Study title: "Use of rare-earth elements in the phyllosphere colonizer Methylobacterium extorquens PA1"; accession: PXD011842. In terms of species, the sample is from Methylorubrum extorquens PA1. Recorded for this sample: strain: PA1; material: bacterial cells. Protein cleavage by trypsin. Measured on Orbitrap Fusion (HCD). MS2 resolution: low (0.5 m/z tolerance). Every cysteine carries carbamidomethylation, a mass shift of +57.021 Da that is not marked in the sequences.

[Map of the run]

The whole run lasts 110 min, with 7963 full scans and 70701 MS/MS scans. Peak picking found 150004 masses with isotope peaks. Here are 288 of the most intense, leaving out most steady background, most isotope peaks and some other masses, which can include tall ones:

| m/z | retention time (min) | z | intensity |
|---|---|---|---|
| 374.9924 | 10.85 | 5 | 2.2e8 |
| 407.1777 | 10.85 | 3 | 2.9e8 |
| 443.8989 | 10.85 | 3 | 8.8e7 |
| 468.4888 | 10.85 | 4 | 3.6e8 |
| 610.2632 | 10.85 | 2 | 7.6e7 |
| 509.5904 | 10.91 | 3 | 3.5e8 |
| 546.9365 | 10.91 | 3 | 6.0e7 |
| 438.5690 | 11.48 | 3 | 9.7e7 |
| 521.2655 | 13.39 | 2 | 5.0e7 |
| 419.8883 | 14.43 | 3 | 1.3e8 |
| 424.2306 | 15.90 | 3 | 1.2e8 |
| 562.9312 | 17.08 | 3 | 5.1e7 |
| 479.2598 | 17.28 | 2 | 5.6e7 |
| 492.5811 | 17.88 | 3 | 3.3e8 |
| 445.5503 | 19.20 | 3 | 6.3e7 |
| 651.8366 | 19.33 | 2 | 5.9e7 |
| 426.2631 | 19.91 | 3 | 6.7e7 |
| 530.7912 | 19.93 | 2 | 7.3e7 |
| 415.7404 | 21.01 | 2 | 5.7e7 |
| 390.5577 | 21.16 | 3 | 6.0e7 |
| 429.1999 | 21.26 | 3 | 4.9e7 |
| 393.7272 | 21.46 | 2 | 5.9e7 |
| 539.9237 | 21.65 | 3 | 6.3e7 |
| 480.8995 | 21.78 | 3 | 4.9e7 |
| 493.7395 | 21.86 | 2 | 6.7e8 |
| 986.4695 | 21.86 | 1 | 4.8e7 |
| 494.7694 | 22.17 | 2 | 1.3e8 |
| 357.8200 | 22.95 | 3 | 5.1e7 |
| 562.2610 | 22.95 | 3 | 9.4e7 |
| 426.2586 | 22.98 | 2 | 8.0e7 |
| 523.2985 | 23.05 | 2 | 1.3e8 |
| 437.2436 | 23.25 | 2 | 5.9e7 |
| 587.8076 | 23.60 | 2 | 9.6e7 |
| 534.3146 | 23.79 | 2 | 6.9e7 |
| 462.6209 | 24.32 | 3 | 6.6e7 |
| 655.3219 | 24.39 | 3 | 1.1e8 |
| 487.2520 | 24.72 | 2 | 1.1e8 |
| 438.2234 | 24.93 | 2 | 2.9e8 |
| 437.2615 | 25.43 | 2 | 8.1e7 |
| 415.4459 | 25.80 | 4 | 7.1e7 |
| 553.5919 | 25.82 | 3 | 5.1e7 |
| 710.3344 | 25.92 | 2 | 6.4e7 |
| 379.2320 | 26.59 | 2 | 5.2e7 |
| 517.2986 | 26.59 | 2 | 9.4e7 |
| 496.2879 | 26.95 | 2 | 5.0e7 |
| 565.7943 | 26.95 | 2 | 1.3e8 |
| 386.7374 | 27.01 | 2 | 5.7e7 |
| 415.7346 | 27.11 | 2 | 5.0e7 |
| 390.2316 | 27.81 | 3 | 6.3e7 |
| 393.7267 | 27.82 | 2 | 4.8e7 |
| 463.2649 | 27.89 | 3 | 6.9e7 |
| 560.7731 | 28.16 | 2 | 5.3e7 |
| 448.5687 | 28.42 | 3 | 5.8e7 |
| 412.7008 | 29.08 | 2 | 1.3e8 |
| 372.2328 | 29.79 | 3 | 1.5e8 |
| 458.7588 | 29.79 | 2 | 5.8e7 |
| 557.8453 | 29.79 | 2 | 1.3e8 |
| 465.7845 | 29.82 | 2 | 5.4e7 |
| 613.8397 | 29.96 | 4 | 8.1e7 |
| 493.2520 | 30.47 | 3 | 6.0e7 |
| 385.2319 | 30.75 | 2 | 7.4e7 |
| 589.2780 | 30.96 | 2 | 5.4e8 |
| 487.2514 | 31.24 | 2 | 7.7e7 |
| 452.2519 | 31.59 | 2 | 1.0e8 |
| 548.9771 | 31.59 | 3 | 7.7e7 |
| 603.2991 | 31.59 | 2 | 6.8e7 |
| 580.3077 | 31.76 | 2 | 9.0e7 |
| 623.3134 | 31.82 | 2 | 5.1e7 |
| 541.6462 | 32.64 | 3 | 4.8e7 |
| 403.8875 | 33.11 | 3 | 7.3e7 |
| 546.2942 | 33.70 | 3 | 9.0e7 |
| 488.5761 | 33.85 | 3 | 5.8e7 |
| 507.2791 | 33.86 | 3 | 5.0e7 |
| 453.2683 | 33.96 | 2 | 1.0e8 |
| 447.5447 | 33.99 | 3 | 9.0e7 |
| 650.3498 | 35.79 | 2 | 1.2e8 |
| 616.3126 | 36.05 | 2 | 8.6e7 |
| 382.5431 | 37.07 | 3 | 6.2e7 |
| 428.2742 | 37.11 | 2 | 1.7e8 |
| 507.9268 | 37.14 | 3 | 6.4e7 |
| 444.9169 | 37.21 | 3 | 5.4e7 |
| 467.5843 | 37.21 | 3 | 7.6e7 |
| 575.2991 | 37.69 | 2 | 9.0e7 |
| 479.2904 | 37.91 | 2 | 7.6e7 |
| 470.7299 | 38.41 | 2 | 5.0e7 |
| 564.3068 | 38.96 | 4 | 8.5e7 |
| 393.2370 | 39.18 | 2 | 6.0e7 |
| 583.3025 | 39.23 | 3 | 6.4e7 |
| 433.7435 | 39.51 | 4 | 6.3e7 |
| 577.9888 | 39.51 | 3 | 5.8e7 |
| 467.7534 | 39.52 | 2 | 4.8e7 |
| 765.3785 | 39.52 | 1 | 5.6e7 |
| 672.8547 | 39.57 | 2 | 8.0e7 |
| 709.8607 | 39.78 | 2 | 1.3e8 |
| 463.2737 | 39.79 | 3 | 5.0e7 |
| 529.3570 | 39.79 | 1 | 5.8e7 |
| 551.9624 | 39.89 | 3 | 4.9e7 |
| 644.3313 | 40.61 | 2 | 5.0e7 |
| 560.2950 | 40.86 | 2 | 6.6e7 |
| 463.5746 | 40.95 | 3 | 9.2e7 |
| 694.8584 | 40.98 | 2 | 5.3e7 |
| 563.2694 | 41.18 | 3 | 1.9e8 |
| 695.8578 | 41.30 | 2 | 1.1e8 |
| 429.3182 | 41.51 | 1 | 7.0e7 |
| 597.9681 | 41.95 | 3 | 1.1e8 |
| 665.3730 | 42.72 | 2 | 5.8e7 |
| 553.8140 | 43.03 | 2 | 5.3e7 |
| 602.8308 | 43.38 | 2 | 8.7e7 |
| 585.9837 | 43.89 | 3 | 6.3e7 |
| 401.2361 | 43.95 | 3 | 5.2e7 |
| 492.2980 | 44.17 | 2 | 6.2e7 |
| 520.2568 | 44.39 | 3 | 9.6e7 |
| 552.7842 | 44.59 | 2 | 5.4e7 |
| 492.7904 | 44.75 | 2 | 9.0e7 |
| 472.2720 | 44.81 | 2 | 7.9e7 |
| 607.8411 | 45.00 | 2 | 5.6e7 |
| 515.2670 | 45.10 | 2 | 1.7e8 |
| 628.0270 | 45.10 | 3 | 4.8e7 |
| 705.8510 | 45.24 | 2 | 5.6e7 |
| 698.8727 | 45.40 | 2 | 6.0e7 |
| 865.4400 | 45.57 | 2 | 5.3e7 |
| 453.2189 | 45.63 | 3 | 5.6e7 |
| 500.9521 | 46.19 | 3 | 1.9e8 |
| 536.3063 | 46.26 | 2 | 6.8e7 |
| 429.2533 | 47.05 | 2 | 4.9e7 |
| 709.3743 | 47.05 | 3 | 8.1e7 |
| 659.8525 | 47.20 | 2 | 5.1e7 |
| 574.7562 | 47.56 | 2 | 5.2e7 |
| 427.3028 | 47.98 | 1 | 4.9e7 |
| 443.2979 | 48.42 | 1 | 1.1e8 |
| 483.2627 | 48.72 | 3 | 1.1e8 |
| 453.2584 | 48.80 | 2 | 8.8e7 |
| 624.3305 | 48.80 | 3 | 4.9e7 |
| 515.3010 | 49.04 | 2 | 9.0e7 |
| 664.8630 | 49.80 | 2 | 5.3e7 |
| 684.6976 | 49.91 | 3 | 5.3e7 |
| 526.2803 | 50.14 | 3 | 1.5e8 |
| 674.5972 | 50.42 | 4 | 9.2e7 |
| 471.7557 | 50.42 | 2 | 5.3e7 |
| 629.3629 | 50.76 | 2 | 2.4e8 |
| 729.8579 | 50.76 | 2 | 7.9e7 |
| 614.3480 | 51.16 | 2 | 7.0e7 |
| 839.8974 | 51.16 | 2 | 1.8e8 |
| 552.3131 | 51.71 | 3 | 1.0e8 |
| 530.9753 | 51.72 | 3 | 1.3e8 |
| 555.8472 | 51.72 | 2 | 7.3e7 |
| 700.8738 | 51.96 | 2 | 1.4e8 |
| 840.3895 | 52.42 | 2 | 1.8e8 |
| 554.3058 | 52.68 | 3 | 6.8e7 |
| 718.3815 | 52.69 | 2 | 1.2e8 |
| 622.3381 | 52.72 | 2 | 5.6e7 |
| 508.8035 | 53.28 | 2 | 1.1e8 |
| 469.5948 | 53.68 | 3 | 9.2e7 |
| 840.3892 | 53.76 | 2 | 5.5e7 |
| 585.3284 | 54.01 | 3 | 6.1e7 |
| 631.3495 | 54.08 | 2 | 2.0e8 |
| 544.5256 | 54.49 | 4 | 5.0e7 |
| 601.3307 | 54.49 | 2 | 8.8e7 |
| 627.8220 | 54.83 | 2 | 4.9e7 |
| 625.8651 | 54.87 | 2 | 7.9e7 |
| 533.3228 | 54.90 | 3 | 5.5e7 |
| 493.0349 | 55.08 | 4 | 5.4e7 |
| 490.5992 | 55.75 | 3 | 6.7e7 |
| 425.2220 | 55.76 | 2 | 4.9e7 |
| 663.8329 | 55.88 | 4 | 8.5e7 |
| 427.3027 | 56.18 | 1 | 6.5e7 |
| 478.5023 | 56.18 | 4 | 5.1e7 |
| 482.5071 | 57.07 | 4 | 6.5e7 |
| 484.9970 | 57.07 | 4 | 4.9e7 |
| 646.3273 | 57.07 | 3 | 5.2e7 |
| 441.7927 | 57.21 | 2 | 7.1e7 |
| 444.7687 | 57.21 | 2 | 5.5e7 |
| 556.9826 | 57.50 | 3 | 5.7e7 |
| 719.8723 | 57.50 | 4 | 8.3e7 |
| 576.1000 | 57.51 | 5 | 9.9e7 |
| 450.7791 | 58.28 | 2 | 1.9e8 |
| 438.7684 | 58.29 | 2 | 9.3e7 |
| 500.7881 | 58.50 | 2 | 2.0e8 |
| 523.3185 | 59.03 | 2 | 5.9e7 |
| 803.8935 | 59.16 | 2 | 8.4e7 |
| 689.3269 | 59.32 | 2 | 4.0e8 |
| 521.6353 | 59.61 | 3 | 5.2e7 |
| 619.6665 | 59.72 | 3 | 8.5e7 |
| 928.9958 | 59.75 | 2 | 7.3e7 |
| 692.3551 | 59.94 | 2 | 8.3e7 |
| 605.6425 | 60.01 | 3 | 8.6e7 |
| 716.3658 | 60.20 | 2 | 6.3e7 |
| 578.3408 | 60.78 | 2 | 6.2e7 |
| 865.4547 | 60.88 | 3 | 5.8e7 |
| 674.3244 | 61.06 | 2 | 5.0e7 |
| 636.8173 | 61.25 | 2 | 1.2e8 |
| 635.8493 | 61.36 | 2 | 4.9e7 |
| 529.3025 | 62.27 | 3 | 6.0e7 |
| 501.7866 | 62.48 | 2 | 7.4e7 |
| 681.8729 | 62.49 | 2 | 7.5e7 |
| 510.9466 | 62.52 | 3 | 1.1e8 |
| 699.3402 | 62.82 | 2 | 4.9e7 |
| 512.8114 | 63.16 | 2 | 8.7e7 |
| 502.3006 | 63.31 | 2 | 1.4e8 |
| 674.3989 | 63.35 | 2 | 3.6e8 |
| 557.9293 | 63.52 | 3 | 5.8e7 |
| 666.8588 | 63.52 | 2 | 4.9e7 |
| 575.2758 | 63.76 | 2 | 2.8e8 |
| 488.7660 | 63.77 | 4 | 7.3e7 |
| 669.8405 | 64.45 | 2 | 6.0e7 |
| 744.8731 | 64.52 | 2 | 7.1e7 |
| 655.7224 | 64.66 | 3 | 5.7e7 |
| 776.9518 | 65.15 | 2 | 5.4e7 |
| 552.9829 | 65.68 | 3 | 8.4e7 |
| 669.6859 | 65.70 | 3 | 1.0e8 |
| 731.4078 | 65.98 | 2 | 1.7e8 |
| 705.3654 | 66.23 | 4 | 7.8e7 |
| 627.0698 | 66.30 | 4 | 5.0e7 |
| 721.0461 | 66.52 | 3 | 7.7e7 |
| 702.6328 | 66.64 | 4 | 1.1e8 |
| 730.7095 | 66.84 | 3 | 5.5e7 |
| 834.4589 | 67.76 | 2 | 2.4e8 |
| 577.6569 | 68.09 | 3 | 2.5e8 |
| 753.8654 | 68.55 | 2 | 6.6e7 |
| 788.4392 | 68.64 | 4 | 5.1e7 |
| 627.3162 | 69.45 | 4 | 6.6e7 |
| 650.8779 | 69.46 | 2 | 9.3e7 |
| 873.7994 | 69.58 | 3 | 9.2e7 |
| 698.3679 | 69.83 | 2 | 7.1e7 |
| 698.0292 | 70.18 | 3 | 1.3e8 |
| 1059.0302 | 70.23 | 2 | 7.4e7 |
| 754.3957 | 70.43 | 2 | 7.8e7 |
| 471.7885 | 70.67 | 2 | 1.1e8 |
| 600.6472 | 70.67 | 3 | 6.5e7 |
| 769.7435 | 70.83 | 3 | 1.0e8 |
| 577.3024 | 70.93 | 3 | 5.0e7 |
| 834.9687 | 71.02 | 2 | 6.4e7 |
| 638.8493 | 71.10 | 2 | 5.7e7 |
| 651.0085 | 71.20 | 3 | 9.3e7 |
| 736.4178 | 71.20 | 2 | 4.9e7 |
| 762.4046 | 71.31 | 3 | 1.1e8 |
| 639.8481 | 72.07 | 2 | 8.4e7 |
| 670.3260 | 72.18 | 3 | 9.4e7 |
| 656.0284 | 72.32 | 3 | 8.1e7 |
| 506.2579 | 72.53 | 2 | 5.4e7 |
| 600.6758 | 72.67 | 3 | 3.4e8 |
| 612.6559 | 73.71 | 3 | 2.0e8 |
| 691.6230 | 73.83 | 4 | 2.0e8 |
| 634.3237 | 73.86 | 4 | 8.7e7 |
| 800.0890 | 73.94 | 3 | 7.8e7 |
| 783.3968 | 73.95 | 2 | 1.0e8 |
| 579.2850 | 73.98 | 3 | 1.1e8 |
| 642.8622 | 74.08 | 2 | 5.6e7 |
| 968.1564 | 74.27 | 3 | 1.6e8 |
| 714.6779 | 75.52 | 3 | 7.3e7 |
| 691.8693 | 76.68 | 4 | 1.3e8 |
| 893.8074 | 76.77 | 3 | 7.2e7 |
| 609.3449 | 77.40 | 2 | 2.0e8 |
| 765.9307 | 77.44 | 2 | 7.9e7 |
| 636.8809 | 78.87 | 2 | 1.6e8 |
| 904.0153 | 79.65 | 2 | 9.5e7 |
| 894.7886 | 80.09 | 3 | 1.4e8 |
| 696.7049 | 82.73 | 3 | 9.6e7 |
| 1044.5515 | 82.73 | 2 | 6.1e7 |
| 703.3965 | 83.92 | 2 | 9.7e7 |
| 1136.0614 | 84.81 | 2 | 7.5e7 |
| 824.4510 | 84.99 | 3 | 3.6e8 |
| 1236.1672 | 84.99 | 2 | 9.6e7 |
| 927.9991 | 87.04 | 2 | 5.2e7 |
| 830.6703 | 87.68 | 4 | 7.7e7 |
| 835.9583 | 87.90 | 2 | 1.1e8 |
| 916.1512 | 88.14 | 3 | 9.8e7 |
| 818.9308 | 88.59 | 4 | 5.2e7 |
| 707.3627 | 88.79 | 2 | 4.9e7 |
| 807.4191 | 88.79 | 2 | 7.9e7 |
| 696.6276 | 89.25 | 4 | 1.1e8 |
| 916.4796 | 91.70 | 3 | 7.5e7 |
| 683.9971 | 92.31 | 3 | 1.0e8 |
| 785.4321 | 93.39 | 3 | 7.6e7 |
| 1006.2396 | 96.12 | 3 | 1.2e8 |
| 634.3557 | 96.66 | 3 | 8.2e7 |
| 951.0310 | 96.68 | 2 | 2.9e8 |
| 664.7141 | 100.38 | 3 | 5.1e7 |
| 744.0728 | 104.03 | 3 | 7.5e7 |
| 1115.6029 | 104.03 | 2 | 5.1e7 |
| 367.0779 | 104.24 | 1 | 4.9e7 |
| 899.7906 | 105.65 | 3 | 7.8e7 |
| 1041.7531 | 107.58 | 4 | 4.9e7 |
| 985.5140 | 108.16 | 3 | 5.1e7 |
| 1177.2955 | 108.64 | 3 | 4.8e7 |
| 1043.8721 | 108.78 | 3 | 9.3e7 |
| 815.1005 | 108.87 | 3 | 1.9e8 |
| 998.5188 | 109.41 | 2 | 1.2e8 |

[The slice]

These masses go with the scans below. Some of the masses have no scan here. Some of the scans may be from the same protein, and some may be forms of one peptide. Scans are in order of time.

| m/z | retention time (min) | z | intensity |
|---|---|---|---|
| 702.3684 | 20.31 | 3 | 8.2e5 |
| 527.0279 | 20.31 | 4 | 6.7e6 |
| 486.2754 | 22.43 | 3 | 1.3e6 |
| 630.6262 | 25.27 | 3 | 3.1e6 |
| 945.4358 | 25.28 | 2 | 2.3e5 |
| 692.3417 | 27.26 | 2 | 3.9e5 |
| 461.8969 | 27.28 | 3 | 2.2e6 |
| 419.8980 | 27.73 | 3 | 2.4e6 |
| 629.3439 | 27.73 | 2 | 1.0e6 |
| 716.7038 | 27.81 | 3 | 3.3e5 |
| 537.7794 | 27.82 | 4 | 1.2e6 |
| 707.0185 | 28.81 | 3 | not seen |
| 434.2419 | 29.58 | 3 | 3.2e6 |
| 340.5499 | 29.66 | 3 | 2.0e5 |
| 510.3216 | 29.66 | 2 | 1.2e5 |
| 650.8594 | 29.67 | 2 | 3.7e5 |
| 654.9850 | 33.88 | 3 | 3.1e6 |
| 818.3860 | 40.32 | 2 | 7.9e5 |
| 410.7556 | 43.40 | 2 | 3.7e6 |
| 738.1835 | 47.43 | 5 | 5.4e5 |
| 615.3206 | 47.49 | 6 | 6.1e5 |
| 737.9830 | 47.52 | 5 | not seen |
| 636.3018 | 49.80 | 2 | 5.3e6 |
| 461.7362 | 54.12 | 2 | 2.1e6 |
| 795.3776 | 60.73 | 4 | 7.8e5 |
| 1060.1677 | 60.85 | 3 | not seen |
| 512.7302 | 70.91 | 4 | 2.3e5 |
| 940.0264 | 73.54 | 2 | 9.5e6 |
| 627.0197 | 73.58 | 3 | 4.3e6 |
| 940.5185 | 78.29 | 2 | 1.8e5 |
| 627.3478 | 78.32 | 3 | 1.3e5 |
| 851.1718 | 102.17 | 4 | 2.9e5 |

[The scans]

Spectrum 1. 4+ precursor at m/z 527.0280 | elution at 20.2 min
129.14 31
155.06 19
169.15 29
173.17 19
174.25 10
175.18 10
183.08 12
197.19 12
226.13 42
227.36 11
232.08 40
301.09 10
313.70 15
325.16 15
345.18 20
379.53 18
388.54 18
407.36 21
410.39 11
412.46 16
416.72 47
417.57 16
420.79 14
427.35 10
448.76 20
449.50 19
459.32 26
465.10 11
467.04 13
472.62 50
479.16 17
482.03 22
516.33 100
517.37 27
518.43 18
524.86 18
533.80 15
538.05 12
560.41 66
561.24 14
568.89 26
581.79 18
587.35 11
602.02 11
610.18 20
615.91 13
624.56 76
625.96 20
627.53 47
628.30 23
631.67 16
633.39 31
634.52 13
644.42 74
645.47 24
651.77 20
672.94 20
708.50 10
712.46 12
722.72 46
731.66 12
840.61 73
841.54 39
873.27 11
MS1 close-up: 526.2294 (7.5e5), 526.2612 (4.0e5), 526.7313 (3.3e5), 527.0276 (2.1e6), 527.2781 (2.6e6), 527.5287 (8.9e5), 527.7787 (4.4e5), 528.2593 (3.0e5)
Rank 1: EAPKPAKDYHQPVQGNLGR
Posterior probability: 0.99
From: Catalase (katA, A0A1S1NVM4, Methylorubrum extorquens)
Labelled peaks: 173.17: a2+ or y3++, 183.08: b2-H2O+, 232.08: y2+, 345.18: y3+, 459.32: y4+, 516.33: y5+, 517.37: y5+ iso1, 624.56: b11-H2O++, 633.39: b11++, 644.42: y6+, 645.47: y6+ iso1, 722.72: b7+ or b13-H2O++, 731.66: b13++, 840.61: y8+ or y15++

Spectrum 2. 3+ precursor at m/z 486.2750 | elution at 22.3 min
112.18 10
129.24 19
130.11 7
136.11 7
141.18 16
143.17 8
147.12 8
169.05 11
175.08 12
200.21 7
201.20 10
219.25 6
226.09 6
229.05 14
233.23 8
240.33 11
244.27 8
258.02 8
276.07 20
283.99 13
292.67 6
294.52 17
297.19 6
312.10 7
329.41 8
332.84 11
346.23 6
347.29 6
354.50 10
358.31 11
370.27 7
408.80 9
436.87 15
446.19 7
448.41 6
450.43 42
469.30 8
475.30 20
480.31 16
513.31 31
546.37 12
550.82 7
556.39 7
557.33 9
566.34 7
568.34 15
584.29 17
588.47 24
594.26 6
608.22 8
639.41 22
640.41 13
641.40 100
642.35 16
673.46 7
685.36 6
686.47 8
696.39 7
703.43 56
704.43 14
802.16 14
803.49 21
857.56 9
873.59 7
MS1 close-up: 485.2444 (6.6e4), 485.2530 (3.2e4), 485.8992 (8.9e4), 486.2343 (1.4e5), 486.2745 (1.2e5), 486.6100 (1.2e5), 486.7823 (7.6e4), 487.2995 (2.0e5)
Rank 1: RVAEGAGIDLEKAK
Posterior probability: 0.99
From: Catalase (katA, A0A1S1NVM4, Methylorubrum extorquens)
Labelled peaks: 147.12: y1+, 200.21: y2-H2O+, 292.67: b6++, 346.23: y3+, 408.80: y7++, 475.30: y4+, 480.31: parent-H2O+++, 513.31: b5+, 584.29: b6+, 588.47: y5+, 641.40: b7+, 642.35: b7+ iso1, 685.36: y6-H2O+, 686.47: y6-NH3+, 703.43: y6+, 704.43: y6+ iso1, 873.59: y8+

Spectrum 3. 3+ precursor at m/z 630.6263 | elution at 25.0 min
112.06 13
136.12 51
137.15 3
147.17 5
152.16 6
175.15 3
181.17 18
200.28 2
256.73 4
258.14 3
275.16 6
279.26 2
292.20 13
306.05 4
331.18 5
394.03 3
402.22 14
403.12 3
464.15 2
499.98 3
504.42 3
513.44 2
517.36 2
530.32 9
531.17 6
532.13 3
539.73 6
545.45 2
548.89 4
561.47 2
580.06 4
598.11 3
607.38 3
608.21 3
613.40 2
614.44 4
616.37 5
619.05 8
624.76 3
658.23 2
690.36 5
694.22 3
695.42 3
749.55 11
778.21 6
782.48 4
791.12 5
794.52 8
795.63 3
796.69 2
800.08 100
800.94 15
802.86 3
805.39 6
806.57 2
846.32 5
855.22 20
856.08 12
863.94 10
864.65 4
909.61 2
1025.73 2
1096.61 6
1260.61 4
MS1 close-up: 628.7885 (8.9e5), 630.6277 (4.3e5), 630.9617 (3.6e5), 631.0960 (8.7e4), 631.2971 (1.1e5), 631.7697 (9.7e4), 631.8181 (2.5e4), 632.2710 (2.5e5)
Rank 1: YQTSRTEDDYTQAGVR
Posterior probability: 0.99
From: Catalase (katA, A0A1S1NVM4, Methylorubrum extorquens)
Labelled peaks: 136.12: imm Y, 175.15: y1+, 275.16: b2-NH3+, 292.20: b2+, 331.18: y3+, 402.22: y4+, 403.12: y4+ iso1, 530.32: y5+, 548.89: b9++, 613.40: y6-H2O+, 614.44: y6-NH3+, 619.05: y11-H2O++, 749.55: y13++, 794.52: y7+, 795.63: y7+ iso1, 800.08: y14++, 855.22: y15-H2O++, 863.94: y15++, 909.61: y8+, 1096.61: b9+

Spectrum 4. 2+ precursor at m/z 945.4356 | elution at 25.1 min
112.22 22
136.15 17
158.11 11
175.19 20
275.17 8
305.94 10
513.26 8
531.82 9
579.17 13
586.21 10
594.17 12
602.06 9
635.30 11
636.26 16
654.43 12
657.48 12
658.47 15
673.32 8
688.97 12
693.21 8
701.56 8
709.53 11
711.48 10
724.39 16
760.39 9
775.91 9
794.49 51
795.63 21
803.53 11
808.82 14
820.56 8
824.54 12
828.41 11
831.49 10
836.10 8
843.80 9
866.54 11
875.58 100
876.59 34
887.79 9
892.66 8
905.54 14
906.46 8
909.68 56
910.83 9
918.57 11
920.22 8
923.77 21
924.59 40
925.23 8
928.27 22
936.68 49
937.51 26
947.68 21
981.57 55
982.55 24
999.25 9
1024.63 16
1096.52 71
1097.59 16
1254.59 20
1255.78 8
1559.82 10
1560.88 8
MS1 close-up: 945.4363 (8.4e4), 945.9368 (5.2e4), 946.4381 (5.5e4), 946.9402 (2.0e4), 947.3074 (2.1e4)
Same neutral mass as scan 3, at another charge and at about the same time. The peaks in common include scan 3's b9+, y1+, y7+ and y8+.
Rank 1: YQTSRTEDDYTQAGVR
Posterior probability: 0.90
From: Catalase (katA, A0A1S1NVM4, Methylorubrum extorquens)
Labelled peaks: 158.11: y1-NH3+, 175.19: y1+, 275.17: b2-NH3+, 636.26: b5+, 709.53: a6+, 794.49: y7+, 795.63: y7+ iso1, 866.54: b7+, 892.66: y8-NH3+, 909.68: y8+, 910.83: y8+ iso1, 936.68: parent-H2O++, 981.57: b8+, 982.55: b8+ iso1, 1024.63: y9+, 1096.52: b9+, 1097.59: b9+ iso1, 1254.59: y11+, 1255.78: y11+ iso1, 1559.82: b13+, 1560.88: b13+ iso1

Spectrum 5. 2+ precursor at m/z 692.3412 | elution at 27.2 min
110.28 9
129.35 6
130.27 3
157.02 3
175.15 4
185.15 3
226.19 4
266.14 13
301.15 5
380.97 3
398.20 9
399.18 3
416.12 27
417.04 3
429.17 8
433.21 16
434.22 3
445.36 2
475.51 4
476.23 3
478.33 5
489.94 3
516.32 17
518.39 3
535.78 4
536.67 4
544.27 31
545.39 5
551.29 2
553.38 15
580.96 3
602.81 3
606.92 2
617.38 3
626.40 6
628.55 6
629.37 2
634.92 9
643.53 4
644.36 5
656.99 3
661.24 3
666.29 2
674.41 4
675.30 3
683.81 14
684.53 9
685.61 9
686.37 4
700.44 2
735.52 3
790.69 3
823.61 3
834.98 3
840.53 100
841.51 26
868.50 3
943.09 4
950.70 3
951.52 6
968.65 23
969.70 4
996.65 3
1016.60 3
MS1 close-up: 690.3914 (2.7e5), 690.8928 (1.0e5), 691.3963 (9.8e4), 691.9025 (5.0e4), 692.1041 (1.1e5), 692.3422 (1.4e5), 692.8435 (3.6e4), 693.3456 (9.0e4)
Rank 1: DYHQPVQGNLGR
Posterior probability: 0.99
From: Catalase (katA, A0A1S1NVM4, Methylorubrum extorquens)
Labelled peaks: 110.28: imm H, 175.15: y1+, 398.20: b3-H2O+, 416.12: b3+, 417.04: b3+ iso1, 516.32: y5+, 544.27: b4+, 545.39: b4+ iso1, 553.38: y10++, 634.92: y11++, 644.36: y6+, 840.53: y8+, 841.51: y8+ iso1, 868.50: b7+, 951.52: y9-NH3+, 968.65: y9+, 969.70: y9+ iso1

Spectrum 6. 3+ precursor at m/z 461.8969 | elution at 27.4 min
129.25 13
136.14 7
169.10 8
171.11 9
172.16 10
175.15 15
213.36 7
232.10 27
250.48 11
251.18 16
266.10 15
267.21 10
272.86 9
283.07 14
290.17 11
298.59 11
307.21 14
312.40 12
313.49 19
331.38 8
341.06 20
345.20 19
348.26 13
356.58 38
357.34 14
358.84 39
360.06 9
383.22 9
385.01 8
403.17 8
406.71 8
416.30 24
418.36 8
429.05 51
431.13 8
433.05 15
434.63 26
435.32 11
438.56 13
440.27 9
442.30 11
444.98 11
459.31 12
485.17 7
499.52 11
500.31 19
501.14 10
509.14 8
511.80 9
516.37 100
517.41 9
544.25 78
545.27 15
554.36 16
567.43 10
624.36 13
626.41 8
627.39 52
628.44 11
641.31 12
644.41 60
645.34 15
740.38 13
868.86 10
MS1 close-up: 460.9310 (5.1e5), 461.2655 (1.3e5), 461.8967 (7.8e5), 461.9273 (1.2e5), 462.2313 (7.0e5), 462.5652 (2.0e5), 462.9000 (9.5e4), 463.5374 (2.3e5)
Same neutral mass as scan 5, in a different charge state and at about the same time. Shared peaks include that scan's b3+, b4+, y1+, y5+ and y6+.
Rank 1: DYHQPVQGNLGR
Posterior probability: 0.99
From: Catalase (katA, A0A1S1NVM4, Methylorubrum extorquens)
Labelled peaks: 136.14: imm Y, 175.15: y1+, 232.10: y2+, 251.18: a2+, 272.86: b4++, 345.20: y3+, 416.30: b3+, 442.30: y4-NH3+, 459.31: y4+, 485.17: y9++, 516.37: y5+, 517.41: y5+ iso1, 544.25: b4+, 545.27: b4+ iso1, 641.31: b5+, 644.41: y6+, 645.34: y6+ iso1, 740.38: b6+

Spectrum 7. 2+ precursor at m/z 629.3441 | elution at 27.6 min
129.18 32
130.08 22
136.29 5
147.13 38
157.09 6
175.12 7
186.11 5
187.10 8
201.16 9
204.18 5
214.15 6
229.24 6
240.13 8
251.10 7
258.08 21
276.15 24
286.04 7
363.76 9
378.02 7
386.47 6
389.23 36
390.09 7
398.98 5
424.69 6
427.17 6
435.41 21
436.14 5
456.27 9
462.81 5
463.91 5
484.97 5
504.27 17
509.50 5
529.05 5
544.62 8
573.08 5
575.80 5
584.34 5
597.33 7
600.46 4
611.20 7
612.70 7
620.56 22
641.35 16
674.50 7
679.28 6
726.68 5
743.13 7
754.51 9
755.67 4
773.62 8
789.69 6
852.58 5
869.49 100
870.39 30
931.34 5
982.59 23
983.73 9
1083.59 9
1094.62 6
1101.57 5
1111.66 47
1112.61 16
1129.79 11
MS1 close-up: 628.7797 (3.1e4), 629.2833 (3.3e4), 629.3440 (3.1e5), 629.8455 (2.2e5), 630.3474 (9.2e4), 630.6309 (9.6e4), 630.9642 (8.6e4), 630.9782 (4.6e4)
Compared with scan 2, the neutral mass is about 199.13 Da lighter. Recurring here: scan 2's b6+, b7+ and y1+. Shifted by that mass: that scan's y4+ to 276.15 (y2+ here), y5+ to 389.23 (y3+ here), y6+ to 504.27 (y4+ here), y8+ to 674.50 (y6+ here).
Rank 1: RVAEGAGIDLEK
Posterior probability: 0.99
From: Catalase (katA, A0A1S1NVM4, Methylorubrum extorquens)
Labelled peaks: 129.18: a1+, 147.13: y1+, 258.08: y2-H2O+, 276.15: y2+, 389.23: y3+, 390.09: y3+ iso1, 435.41: b9++, 456.27: b4+, 504.27: y4+, 584.34: b6+, 620.56: parent-H2O++, 641.35: b7+, 674.50: y6+, 754.51: b8+, 755.67: b8+ iso1, 852.58: b9-NH3+, 869.49: b9+, 870.39: b9+ iso1, 982.59: b10+, 983.73: b10+ iso1, 1083.59: y11-H2O+ or a11+, 1094.62: b11-NH3+, 1101.57: y11+, 1111.66: b11+, 1112.61: b11+ iso1

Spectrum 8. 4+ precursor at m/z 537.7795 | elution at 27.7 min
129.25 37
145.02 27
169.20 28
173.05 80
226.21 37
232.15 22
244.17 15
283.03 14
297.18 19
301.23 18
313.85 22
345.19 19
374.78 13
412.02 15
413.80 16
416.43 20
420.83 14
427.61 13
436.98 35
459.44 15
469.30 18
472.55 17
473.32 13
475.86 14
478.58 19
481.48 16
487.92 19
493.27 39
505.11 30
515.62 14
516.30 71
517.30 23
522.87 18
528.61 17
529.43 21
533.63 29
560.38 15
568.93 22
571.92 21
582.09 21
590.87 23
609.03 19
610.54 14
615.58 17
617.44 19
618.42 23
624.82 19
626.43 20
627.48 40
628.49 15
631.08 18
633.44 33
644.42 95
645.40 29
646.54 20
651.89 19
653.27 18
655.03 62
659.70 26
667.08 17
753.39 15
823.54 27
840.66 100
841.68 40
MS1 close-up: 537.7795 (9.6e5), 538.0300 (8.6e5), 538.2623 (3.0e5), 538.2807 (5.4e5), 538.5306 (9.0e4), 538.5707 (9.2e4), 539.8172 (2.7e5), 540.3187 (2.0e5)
Against scan 1, the neutral mass is about 43.01 Da heavier. The peaks in common include scan 1's y2+, y3+, y5+ and y6+. Shifted by that mass, divided by the ion's charge: that scan's b11++ to 655.03.
Rank 1: [+43.0058]-EAPKPAKDYHQPVQGNLGR
Posterior probability: 0.85
From: Catalase (katA, A0A1S1NVM4, Methylorubrum extorquens)
Labelled peaks: 145.02: a1+, 173.05: b1+, 232.15: y2+, 244.17: b2+, 345.19: y3+, 436.98: b11+++, 516.30: y5+, 517.30: y5+ iso1, 533.63: parent-H2O++++, 590.87: b10++, 644.42: y6+, 645.40: y6+ iso1, 655.03: b11++, 840.66: y15++

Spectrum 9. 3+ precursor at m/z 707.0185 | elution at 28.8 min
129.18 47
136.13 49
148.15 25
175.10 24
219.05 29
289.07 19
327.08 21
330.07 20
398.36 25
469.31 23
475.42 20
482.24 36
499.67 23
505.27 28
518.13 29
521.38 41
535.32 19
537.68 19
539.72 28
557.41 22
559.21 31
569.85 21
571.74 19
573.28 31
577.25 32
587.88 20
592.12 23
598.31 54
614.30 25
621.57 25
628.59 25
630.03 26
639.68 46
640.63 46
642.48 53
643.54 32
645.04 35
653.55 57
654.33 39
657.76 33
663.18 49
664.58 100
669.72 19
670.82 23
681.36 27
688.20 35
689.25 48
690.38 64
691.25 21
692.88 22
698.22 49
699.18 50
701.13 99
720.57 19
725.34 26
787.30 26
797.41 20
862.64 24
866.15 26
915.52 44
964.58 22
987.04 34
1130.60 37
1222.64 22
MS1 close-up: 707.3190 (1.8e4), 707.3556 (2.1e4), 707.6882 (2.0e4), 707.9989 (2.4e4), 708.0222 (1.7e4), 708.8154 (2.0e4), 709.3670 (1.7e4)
Rank 1: RLQAETYTDGSTAAHKVAAE
Posterior probability: 0.99
From: Catalase (katA, A0A1S1NVM4, Methylorubrum extorquens)
Labelled peaks: 129.18: a1+, 136.13: imm Y, 148.15: y1+, 219.05: y2+, 398.36: b3+, 469.31: b4+, 482.24: b8++, 521.38: y11++, 539.72: b9++, 569.85: y12-H2O++, 598.31: b5+, 681.36: b6-H2O+, 698.22: b13++, 699.18: b6+, 701.13: parent-H2O+++, 725.34: y7+, 866.15: b16++, 915.52: b17++, 1222.64: b11+

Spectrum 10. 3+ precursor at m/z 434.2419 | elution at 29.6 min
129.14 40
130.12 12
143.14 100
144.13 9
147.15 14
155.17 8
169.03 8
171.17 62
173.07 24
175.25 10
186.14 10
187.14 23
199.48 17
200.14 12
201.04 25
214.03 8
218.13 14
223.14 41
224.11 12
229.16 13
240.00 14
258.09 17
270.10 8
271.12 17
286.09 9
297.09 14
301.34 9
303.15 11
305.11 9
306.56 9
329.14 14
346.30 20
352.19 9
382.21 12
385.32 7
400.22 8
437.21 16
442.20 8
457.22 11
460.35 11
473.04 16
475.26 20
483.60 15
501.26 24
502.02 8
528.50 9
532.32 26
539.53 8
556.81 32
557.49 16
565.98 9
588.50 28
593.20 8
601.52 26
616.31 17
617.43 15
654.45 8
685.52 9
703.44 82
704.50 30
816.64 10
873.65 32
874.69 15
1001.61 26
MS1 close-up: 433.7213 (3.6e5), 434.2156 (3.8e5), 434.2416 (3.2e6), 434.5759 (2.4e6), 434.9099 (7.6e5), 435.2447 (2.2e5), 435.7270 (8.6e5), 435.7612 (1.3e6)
Compared with scan 2, the neutral mass is about 156.10 Da lighter. Recurring here: that scan's y1+, y3+, y4+, y5+, y6+ and y8+.
Rank 1: VAEGAGIDLEKAK
Posterior probability: 0.99
From: Catalase (katA, A0A1S1NVM4, Methylorubrum extorquens)
Labelled peaks: 129.14: y1-H2O+, 143.14: a2+, 147.15: y1+, 171.17: b2+, 200.14: y2-H2O+, 218.13: y2+, 346.30: y3+, 352.19: y6++, 437.21: y8++, 473.04: y9++, 475.26: y4+, 501.26: y10++, 556.81: y11-H2O++, 565.98: y11++, 588.50: y5+, 593.20: y12-NH3++, 601.52: y12++, 703.44: y6+, 704.50: y6+ iso1, 816.64: y7+, 873.65: y8+, 874.69: y8+ iso1, 1001.61: y10+

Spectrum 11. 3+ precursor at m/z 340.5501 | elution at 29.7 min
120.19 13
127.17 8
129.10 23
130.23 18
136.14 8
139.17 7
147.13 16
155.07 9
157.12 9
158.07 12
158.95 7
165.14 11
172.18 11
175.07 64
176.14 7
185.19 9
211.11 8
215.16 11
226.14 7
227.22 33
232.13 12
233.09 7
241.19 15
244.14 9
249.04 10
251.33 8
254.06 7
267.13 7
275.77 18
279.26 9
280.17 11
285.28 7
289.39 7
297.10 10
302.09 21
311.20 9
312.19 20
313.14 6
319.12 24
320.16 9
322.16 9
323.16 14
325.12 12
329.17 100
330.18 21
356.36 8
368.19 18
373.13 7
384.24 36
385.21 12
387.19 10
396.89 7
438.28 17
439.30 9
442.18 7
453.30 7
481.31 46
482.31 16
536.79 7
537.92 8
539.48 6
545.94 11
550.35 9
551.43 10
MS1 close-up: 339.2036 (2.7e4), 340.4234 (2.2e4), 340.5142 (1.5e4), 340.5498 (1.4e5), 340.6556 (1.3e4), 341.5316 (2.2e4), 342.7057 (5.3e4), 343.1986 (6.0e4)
Rank 1: AKALPPLPGR
Posterior probability: 0.98
From: Catalase (katA, A0A1S1NVM4, Methylorubrum extorquens)
Labelled peaks: 136.14: b3++, 157.12: y1-H2O+, 158.07: y1-NH3+, 172.18: a2+, 175.07: y1+, 232.13: y2+, 241.19: b5++, 311.20: y3-H2O+, 312.19: y3-NH3+, 329.17: y3+, 384.24: b4+, 385.21: b4+ iso1, 442.18: y4+, 481.31: b5+, 482.31: b5+ iso1

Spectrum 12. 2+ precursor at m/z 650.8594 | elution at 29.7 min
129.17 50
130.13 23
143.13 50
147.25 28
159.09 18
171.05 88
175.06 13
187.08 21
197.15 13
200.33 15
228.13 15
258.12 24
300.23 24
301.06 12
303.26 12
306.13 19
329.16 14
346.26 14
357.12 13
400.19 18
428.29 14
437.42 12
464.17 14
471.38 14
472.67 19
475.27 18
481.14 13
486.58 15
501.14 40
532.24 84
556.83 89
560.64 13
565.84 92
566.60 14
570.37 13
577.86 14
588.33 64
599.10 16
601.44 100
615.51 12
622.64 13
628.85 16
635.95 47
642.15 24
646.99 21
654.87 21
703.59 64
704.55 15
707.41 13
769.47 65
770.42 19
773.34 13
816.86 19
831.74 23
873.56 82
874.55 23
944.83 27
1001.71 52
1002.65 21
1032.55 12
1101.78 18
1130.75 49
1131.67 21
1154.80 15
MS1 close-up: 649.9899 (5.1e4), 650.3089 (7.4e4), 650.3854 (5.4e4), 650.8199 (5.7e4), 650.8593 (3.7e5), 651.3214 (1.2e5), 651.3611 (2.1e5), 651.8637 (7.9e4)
Same neutral mass as scan 10, in a different charge state and at about the same time. Recurring here: scan 10's y4+, y5+, y6+, y8+, y8++, y10+, y11++ and y12++.
Rank 1: VAEGAGIDLEKAK
Posterior probability: 0.99
From: Catalase (katA, A0A1S1NVM4, Methylorubrum extorquens)
Labelled peaks: 129.17: y1-H2O+, 143.13: a2+, 147.25: y1+, 171.05: b2+, 200.33: y2-H2O+, 300.23: b3+, 346.26: y3+, 357.12: b4+, 428.29: b5+, 437.42: y8++, 475.27: y4+, 565.84: y11++, 588.33: y5+, 601.44: y12++, 642.15: parent-H2O++, 703.59: y6+, 704.55: y6+ iso1, 873.56: y8+, 874.55: y8+ iso1, 944.83: y9+, 1001.71: y10+, 1002.65: y10+ iso1, 1130.75: y11+, 1131.67: y11+ iso1, 1154.80: b12+

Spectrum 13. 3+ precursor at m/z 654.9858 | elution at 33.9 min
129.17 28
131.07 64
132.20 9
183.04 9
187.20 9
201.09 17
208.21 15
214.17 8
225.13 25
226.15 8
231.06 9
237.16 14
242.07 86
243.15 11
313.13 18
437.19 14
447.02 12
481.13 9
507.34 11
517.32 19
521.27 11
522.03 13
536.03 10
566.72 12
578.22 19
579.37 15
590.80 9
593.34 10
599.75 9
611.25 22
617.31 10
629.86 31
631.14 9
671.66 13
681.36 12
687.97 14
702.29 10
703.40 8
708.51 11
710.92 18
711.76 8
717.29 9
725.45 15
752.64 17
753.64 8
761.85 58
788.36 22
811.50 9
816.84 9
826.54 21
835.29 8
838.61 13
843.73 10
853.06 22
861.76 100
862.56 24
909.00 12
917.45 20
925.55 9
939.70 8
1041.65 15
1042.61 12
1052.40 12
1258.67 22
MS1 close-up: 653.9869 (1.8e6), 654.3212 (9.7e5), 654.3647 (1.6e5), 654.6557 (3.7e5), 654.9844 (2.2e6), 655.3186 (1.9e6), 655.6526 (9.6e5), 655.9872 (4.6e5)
Against scan 9, the neutral mass is about 156.10 Da lighter. The peaks in common include scan 9's y7+ and y11++. Moved by the same mass, divided by the ion's charge: scan 9's b3+ to 242.07 (b2+ here), b4+ to 313.13 (b3+ here), b16++ to 788.36 (b15++ here).
Rank 1: LQAETYTDGSTAAHKVAAE
Posterior probability: 0.99
From: Catalase (katA, A0A1S1NVM4, Methylorubrum extorquens)
Labelled peaks: 131.07: y1-NH3+, 201.09: y2-H2O+, 214.17: a2+, 225.13: b2-NH3+, 242.07: b2+, 313.13: b3+, 517.32: y5+, 521.27: y11++, 710.92: y14++, 725.45: y7+, 761.85: y15++, 788.36: b15++, 861.76: y17++, 925.55: y18++, 1041.65: y11+, 1042.61: y11+ iso1

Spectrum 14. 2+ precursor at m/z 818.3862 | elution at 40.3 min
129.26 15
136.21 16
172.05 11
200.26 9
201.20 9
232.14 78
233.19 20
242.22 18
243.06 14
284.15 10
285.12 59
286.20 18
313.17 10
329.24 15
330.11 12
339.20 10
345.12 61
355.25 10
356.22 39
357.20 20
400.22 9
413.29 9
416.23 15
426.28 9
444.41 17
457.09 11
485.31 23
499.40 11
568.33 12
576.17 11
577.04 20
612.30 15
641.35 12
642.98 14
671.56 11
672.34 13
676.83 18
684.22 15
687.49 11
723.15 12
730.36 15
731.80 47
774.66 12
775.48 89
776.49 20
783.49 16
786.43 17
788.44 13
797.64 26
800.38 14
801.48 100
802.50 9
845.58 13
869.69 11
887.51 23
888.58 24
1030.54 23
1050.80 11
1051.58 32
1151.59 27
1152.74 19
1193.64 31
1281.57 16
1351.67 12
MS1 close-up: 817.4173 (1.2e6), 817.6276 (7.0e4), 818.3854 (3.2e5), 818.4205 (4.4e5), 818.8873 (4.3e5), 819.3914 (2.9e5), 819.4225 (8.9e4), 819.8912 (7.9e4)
Rank 1: [+43.0058]-LQAETYTDGSTAAHK
Posterior probability: 0.85
From: Catalase (katA, A0A1S1NVM4, Methylorubrum extorquens)
Labelled peaks: 129.26: a1+ or y1-H2O+, 136.21: imm Y, 284.15: y2+, 285.12: b2+, 339.20: b3-NH3+, 355.25: y3+, 356.22: b3+, 426.28: y4+, 444.41: y9++, 485.31: b4+, 568.33: b5-H2O+, 786.43: y8+, 887.51: y9+, 1151.59: y11+, 1152.74: y11+ iso1, 1193.64: b11-NH3+, 1281.57: b12+, 1351.67: y13+

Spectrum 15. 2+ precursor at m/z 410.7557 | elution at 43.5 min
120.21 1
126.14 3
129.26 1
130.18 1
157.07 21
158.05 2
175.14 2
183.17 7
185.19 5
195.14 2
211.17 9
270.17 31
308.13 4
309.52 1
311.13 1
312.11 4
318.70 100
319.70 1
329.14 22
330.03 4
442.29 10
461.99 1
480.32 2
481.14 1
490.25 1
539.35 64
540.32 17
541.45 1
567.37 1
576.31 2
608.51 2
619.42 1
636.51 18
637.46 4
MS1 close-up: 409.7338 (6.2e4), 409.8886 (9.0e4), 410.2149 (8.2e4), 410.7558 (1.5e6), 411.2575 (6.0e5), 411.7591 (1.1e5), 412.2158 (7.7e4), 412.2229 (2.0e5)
Relative to scan 11, the neutral mass is about 199.13 Da lighter. The peaks in common include that scan's y3+ and y4+. Moved by the same mass: that scan's b4+ to 185.19 (b2+ here).
Rank 1: ALPPLPGR
Posterior probability: 0.99
From: Catalase (katA, A0A1S1NVM4, Methylorubrum extorquens)
Labelled peaks: 157.07: a2+ or y1-H2O+, 185.19: b2+, 270.17: y5++, 312.11: y3-NH3+, 318.70: y6++, 329.14: y3+, 442.29: y4+, 539.35: y5+, 540.32: y5+ iso1, 636.51: y6+, 637.46: y6+ iso1

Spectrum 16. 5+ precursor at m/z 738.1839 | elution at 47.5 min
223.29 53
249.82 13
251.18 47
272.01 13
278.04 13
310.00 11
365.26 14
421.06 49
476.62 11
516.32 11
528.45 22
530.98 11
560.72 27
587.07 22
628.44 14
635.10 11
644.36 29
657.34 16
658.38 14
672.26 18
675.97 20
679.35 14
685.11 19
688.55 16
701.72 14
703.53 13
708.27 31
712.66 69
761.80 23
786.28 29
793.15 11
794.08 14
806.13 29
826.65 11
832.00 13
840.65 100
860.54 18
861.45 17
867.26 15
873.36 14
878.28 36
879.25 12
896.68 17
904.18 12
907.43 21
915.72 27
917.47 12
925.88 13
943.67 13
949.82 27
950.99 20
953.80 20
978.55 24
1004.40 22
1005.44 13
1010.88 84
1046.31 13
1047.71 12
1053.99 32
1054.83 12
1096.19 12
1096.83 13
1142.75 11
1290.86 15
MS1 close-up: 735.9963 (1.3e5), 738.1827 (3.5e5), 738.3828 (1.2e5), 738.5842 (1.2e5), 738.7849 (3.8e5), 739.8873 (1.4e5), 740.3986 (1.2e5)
Rank 1: HINYEPSTLAEGLREAPKPAKDYHQPVQGNLGR selected as M+1
Posterior probability: 0.98
From: Catalase (katA, A0A1S1NVM4, Methylorubrum extorquens)
Labelled peaks: 223.29: a2+, 251.18: b2+, 365.26: b3+, 421.06: y8++ or b7++, 516.32: y5+, 528.45: b4+ or b9++, 628.44: b11++, 635.10: y11++, 644.36: y6+, 657.34: b5+, 840.65: y8+, 878.28: y24+++, 915.72: y25+++, 978.55: y27+++, 1004.40: b18++, 1010.88: y28+++, 1053.99: y29+++

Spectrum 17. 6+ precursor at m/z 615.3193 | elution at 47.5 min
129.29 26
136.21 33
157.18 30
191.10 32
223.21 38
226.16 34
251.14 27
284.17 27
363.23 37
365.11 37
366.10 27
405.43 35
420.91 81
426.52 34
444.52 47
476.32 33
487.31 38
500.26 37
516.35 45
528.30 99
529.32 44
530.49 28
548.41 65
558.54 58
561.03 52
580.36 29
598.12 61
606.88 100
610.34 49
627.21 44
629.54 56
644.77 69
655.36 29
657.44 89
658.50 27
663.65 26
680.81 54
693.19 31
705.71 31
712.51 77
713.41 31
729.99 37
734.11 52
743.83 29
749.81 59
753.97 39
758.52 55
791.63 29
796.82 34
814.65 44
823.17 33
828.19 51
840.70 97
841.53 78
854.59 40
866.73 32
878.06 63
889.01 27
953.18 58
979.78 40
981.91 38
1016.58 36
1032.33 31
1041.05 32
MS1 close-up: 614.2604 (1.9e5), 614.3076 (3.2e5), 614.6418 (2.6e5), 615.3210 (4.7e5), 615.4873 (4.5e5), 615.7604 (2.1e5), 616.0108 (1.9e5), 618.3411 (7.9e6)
Rank 1: HINYEPSTLAEGLREAPKPAKDYHQPVQGNLGR selected as M+1
Posterior probability: 0.45
Close rivals: HIN[+0.9840]YEPSTLAEGLREAPKPAKDYHQPVQGNLGR (0.15); HINYEPSTLAEGLREAPKPAKDYHQPVQ[+0.9840]GNLGR (0.10); HINYEPSTLAEGLREAPKPAKDYHQ[+0.9840]PVQGNLGR (0.10)
From: Catalase (katA, A0A1S1NVM4, Methylorubrum extorquens), if the peptide is right
Labelled peaks for the first candidate: 136.21: imm Y, 157.18: y1-H2O+, 223.21: a2+, 251.14: b2+, 516.35: y5+, 657.44: b5+, 658.50: b5+ iso1, 743.83: y7+, 791.63: b14++, 840.70: y8+, 854.59: y23+++, 953.18: y17++

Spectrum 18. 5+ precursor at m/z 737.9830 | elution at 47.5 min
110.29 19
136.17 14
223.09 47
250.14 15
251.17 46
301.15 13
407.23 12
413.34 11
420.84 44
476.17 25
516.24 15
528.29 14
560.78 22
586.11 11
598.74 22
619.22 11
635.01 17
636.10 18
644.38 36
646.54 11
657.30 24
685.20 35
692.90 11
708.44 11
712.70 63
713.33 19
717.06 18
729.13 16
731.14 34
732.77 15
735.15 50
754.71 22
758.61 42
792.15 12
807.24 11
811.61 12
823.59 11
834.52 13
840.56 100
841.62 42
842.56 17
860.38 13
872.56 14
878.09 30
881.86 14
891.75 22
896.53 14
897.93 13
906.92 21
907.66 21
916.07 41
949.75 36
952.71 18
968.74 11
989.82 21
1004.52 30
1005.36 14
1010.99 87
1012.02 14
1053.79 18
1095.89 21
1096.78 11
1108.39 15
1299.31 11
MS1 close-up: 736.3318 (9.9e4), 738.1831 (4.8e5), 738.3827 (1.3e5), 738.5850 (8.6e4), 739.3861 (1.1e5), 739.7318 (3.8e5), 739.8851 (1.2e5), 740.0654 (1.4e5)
Against scan 5, the neutral mass is about 2302.21 Da heavier. Recurring here: that scan's y5+, y6+, y8+ and y11++.
Rank 1: HINYEPSTLAEGLREAPKPAKDYHQPVQGNLGR
Posterior probability: 0.99
From: Catalase (katA, A0A1S1NVM4, Methylorubrum extorquens)
Labelled peaks: 136.17: imm Y, 223.09: a2+, 251.17: b2+, 420.84: y8++, 516.24: y5+, 528.29: b4+, 635.01: y11++, 644.38: y6+, 657.30: b5+, 713.33: b13++, 754.71: y20+++, 840.56: y8+, 841.62: y8+ iso1, 878.09: y24+++, 891.75: b16++, 1004.52: b18++, 1010.99: y28+++

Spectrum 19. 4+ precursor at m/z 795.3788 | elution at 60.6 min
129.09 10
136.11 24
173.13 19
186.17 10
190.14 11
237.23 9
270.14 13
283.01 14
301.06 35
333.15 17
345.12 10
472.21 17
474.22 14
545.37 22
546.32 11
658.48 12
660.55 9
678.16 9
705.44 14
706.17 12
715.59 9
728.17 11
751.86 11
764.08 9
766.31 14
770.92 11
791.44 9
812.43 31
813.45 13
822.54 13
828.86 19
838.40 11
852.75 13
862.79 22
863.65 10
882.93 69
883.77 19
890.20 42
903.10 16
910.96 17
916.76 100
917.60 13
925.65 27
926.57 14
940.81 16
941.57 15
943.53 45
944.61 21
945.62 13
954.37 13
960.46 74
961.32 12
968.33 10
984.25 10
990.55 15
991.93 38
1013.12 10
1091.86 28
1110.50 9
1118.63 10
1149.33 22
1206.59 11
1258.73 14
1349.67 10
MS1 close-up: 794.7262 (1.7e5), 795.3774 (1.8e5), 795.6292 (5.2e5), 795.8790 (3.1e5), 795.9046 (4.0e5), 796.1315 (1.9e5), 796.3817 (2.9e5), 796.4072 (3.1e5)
Rank 1: DGQMTYSVDGTGPNRHINYEPSTLAEGLR
Posterior probability: 0.99
From: Catalase (katA, A0A1S1NVM4, Methylorubrum extorquens)
Labelled peaks: 136.11: imm Y, 173.13: b2+, 270.14: y2-H2O+, 301.06: b3+, 345.12: y3+, 474.22: y4+, 545.37: y5+, 658.48: y6+, 766.31: b7-NH3+, 882.93: y24+++, 916.76: y25+++, 943.53: y9+, 944.61: y9+ iso1, 960.46: y26+++, 984.25: y17++, 1091.86: y20++, 1118.63: b20++, 1149.33: y21++, 1349.67: y12+

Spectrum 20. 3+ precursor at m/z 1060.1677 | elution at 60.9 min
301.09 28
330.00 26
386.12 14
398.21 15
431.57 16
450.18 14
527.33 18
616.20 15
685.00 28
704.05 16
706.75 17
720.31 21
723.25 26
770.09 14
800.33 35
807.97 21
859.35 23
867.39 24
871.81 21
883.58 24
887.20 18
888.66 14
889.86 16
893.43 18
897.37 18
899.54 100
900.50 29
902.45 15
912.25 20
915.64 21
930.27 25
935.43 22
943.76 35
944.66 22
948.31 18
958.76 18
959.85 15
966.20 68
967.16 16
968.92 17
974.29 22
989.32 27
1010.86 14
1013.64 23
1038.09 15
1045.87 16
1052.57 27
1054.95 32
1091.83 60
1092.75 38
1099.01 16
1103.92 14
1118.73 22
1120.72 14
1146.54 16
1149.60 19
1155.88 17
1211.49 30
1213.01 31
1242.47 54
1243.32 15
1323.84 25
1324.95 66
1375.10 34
The same neutral mass as scan 19, at another charge and at about the same time. The peaks in common include scan 19's b3+, b20++, y9+ and y20++.
Rank 1: DGQMTYSVDGTGPNRHINYEPSTLAEGLR
Posterior probability: 0.90
From: Catalase (katA, A0A1S1NVM4, Methylorubrum extorquens)
Labelled peaks: 301.09: b3+, 527.33: y5-H2O+, 800.33: y14++, 859.35: b16++, 915.64: b17++, 935.43: y16++, 943.76: y9+, 944.66: y9+ iso1, 1091.83: y20++, 1118.73: b20++, 1242.47: y23++, 1323.84: y24++

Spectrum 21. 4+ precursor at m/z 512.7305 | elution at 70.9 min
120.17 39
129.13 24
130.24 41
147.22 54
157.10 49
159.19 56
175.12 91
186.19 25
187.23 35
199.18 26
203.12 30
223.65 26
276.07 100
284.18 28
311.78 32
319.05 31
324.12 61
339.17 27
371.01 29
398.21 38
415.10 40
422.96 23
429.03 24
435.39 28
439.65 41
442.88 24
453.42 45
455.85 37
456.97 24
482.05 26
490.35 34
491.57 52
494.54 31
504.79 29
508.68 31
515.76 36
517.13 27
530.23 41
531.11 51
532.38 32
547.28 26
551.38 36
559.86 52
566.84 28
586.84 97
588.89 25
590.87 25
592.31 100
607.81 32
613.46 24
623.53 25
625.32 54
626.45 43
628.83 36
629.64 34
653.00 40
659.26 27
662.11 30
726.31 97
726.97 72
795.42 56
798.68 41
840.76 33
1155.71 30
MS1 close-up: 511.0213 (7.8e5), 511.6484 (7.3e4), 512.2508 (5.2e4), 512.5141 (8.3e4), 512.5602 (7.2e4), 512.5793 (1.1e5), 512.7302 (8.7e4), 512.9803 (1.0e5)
Rank 1: [+43.0058]-MVWHFWHADEDYGRR
Posterior probability: 0.70
From: Catalase (katA, A0A1S1NVM4, Methylorubrum extorquens), if the peptide is right
Labelled peaks: 120.17: imm F, 147.22: a1+, 157.10: y1-H2O+, 159.19: imm W, 175.12: y1+ or b1+, 455.85: y7++, 491.57: y8++, 551.38: y4+, 559.86: y9++, 653.00: y10++, 726.31: y11++ or b5-H2O+, 795.42: y6+

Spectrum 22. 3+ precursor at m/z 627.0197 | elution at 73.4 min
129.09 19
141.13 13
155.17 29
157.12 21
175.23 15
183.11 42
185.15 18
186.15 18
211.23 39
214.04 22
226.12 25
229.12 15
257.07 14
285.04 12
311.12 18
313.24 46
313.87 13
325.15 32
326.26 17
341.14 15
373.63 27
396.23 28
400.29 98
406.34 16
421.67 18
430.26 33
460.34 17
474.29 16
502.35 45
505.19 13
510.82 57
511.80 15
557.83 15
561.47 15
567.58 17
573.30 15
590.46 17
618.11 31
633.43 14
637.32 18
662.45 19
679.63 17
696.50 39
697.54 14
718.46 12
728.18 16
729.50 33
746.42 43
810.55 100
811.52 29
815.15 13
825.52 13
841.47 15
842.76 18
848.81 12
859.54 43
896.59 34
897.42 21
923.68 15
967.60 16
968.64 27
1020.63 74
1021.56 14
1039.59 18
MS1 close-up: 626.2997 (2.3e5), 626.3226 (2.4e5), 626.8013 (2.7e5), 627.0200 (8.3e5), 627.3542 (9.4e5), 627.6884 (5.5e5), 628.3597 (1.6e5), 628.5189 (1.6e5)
Rank 1: VGANYLQLPINAPQPGVK
Posterior probability: 0.99
From: Catalase (katA, A0A1S1NVM4, Methylorubrum extorquens)
Labelled peaks: 129.09: a2+ or y1-H2O+, 157.12: b2+, 313.24: y6++, 325.15: b4-NH3+, 400.29: y4+, 505.19: b5+, 510.82: y10++, 567.58: y11++, 696.50: y7+, 697.54: y7+ iso1, 718.46: a7+, 746.42: b7+, 810.55: y8+, 811.52: y8+ iso1, 841.47: b8-H2O+, 859.54: b8+, 923.68: y9+, 1020.63: y10+, 1021.56: y10+ iso1

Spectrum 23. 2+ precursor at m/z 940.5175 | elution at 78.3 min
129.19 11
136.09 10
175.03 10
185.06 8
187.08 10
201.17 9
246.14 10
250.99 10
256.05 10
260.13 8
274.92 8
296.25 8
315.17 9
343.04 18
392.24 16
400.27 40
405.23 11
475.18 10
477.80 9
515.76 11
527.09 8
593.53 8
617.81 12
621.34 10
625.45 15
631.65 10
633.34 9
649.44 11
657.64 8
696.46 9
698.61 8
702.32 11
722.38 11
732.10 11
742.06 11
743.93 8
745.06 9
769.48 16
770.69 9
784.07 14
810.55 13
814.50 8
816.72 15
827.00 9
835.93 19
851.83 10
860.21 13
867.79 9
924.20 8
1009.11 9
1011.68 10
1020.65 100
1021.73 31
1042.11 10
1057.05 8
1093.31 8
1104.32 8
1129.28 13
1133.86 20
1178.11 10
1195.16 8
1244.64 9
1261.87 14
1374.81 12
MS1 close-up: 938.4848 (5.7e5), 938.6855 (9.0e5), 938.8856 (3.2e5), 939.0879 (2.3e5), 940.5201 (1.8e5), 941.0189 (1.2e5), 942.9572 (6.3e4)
Compared with scan 22, the neutral mass is about 0.98 Da heavier. Recurring here: scan 22's y4+, y7+, y8+ and y10+.
Rank 1: VGAN[+0.9840]YLQLPINAPQPGVK
Posterior probability: 0.98
From: Catalase (katA, A0A1S1NVM4, Methylorubrum extorquens)
Labelled peaks: 129.19: a2+ or y1-H2O+, 136.09: imm Y, 246.14: y2+, 315.17: a4+, 343.04: b4+, 400.27: y4+, 625.45: y6+, 631.65: y12++, 696.46: y7+, 769.48: y14++, 810.55: y8+, 827.00: y15++, 1020.65: y10+, 1021.73: y10+ iso1, 1133.86: y11+, 1261.87: y12+, 1374.81: y13+

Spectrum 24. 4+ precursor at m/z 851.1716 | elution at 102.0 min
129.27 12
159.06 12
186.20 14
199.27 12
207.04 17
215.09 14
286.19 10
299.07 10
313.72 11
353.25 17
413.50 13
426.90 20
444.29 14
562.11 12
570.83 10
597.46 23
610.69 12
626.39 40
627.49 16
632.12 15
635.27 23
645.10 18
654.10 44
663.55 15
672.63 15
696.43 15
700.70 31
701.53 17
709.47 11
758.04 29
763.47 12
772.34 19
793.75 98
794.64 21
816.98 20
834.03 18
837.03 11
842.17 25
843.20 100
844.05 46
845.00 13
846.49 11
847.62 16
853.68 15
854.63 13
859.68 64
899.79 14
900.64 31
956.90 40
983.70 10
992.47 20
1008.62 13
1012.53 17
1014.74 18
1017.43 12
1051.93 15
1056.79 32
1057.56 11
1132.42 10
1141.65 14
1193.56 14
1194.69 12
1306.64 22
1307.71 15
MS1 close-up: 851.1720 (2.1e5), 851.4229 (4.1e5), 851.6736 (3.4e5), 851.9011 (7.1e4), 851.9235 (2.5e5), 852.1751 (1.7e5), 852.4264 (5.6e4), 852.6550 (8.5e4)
Rank 1: SFQDWEREDLIANLVADMKQCPEPIQLR
Posterior probability: 0.99
From: Catalase (katA, A0A1S1NVM4, Methylorubrum extorquens)
Labelled peaks: 159.06: imm W, 207.04: a2+, 313.72: y5++, 426.90: y7++, 570.83: y9++, 597.46: b9++, 626.39: y5+, 627.49: y5+ iso1, 654.10: b10++, 700.70: y11++, 758.04: y12++, 843.20: y14++, 859.68: b14++, 899.79: y15++, 956.90: y16++, 992.47: y17++, 1012.53: y8+, 1056.79: y26+++, 1193.56: b9+, 1194.69: b9+ iso1, 1306.64: b10+, 1307.71: b10+ iso1

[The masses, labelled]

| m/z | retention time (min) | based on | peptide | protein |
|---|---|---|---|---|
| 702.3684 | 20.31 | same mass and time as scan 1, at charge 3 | EAPKPAKDYHQPVQGNLGR | katA |
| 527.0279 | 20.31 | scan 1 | EAPKPAKDYHQPVQGNLGR | katA |
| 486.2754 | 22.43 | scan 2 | RVAEGAGIDLEKAK | katA |
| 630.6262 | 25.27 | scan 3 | YQTSRTEDDYTQAGVR | katA |
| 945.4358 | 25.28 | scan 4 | YQTSRTEDDYTQAGVR | katA |
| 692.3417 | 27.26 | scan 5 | DYHQPVQGNLGR | katA |
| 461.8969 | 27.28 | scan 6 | DYHQPVQGNLGR | katA |
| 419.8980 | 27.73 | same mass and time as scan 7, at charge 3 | RVAEGAGIDLEK | katA |
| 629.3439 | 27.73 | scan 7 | RVAEGAGIDLEK | katA |
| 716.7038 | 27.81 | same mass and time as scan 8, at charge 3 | [+43.0058]-EAPKPAKDYHQPVQGNLGR | katA |
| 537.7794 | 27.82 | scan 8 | [+43.0058]-EAPKPAKDYHQPVQGNLGR | katA |
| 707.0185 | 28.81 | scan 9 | RLQAETYTDGSTAAHKVAAE | katA |
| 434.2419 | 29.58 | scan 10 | VAEGAGIDLEKAK | katA |
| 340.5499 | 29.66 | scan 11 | AKALPPLPGR | katA |
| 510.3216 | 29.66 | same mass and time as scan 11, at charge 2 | AKALPPLPGR | katA |
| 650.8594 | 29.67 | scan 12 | VAEGAGIDLEKAK | katA |
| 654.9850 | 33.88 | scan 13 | LQAETYTDGSTAAHKVAAE | katA |
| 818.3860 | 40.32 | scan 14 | [+43.0058]-LQAETYTDGSTAAHK | katA |
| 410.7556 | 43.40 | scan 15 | ALPPLPGR | katA |
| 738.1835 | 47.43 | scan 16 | HINYEPSTLAEGLREAPKPAKDYHQPVQGNLGR selected as M+1 | katA |
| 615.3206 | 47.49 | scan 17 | HINYEPSTLAEGLREAPKPAKDYHQPVQGNLGR selected as M+1 (only a guess) | katA, if the peptide is right |
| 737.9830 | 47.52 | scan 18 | HINYEPSTLAEGLREAPKPAKDYHQPVQGNLGR | katA |
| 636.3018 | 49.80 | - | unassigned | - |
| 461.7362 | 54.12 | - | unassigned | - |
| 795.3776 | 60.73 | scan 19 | DGQMTYSVDGTGPNRHINYEPSTLAEGLR | katA |
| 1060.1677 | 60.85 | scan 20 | DGQMTYSVDGTGPNRHINYEPSTLAEGLR | katA |
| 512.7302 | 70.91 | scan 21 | [+43.0058]-MVWHFWHADEDYGRR (uncertain) | katA, if the peptide is right |
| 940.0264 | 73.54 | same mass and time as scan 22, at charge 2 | VGANYLQLPINAPQPGVK | katA |
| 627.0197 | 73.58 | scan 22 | VGANYLQLPINAPQPGVK | katA |
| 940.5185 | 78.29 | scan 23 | VGAN[+0.9840]YLQLPINAPQPGVK | katA |
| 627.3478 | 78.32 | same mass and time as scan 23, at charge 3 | VGAN[+0.9840]YLQLPINAPQPGVK | katA |
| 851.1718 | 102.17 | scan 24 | SFQDWEREDLIANLVADMKQCPEPIQLR | katA |

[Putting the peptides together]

- Scans 1, 2, 3, 4, 5, 6, 7, 8, 9, 10, 11, 12, 13, 14, 15, 16, 18, 19, 20, 22, 23 and 24: 15 peptides of Catalase (katA, A0A1S1NVM4, Methylorubrum extorquens). These scans cover residues 352-369, 376-439, 442-469, 484-505 and 511-530 of its 530 residues. Scans 17 and 21 may belong here too.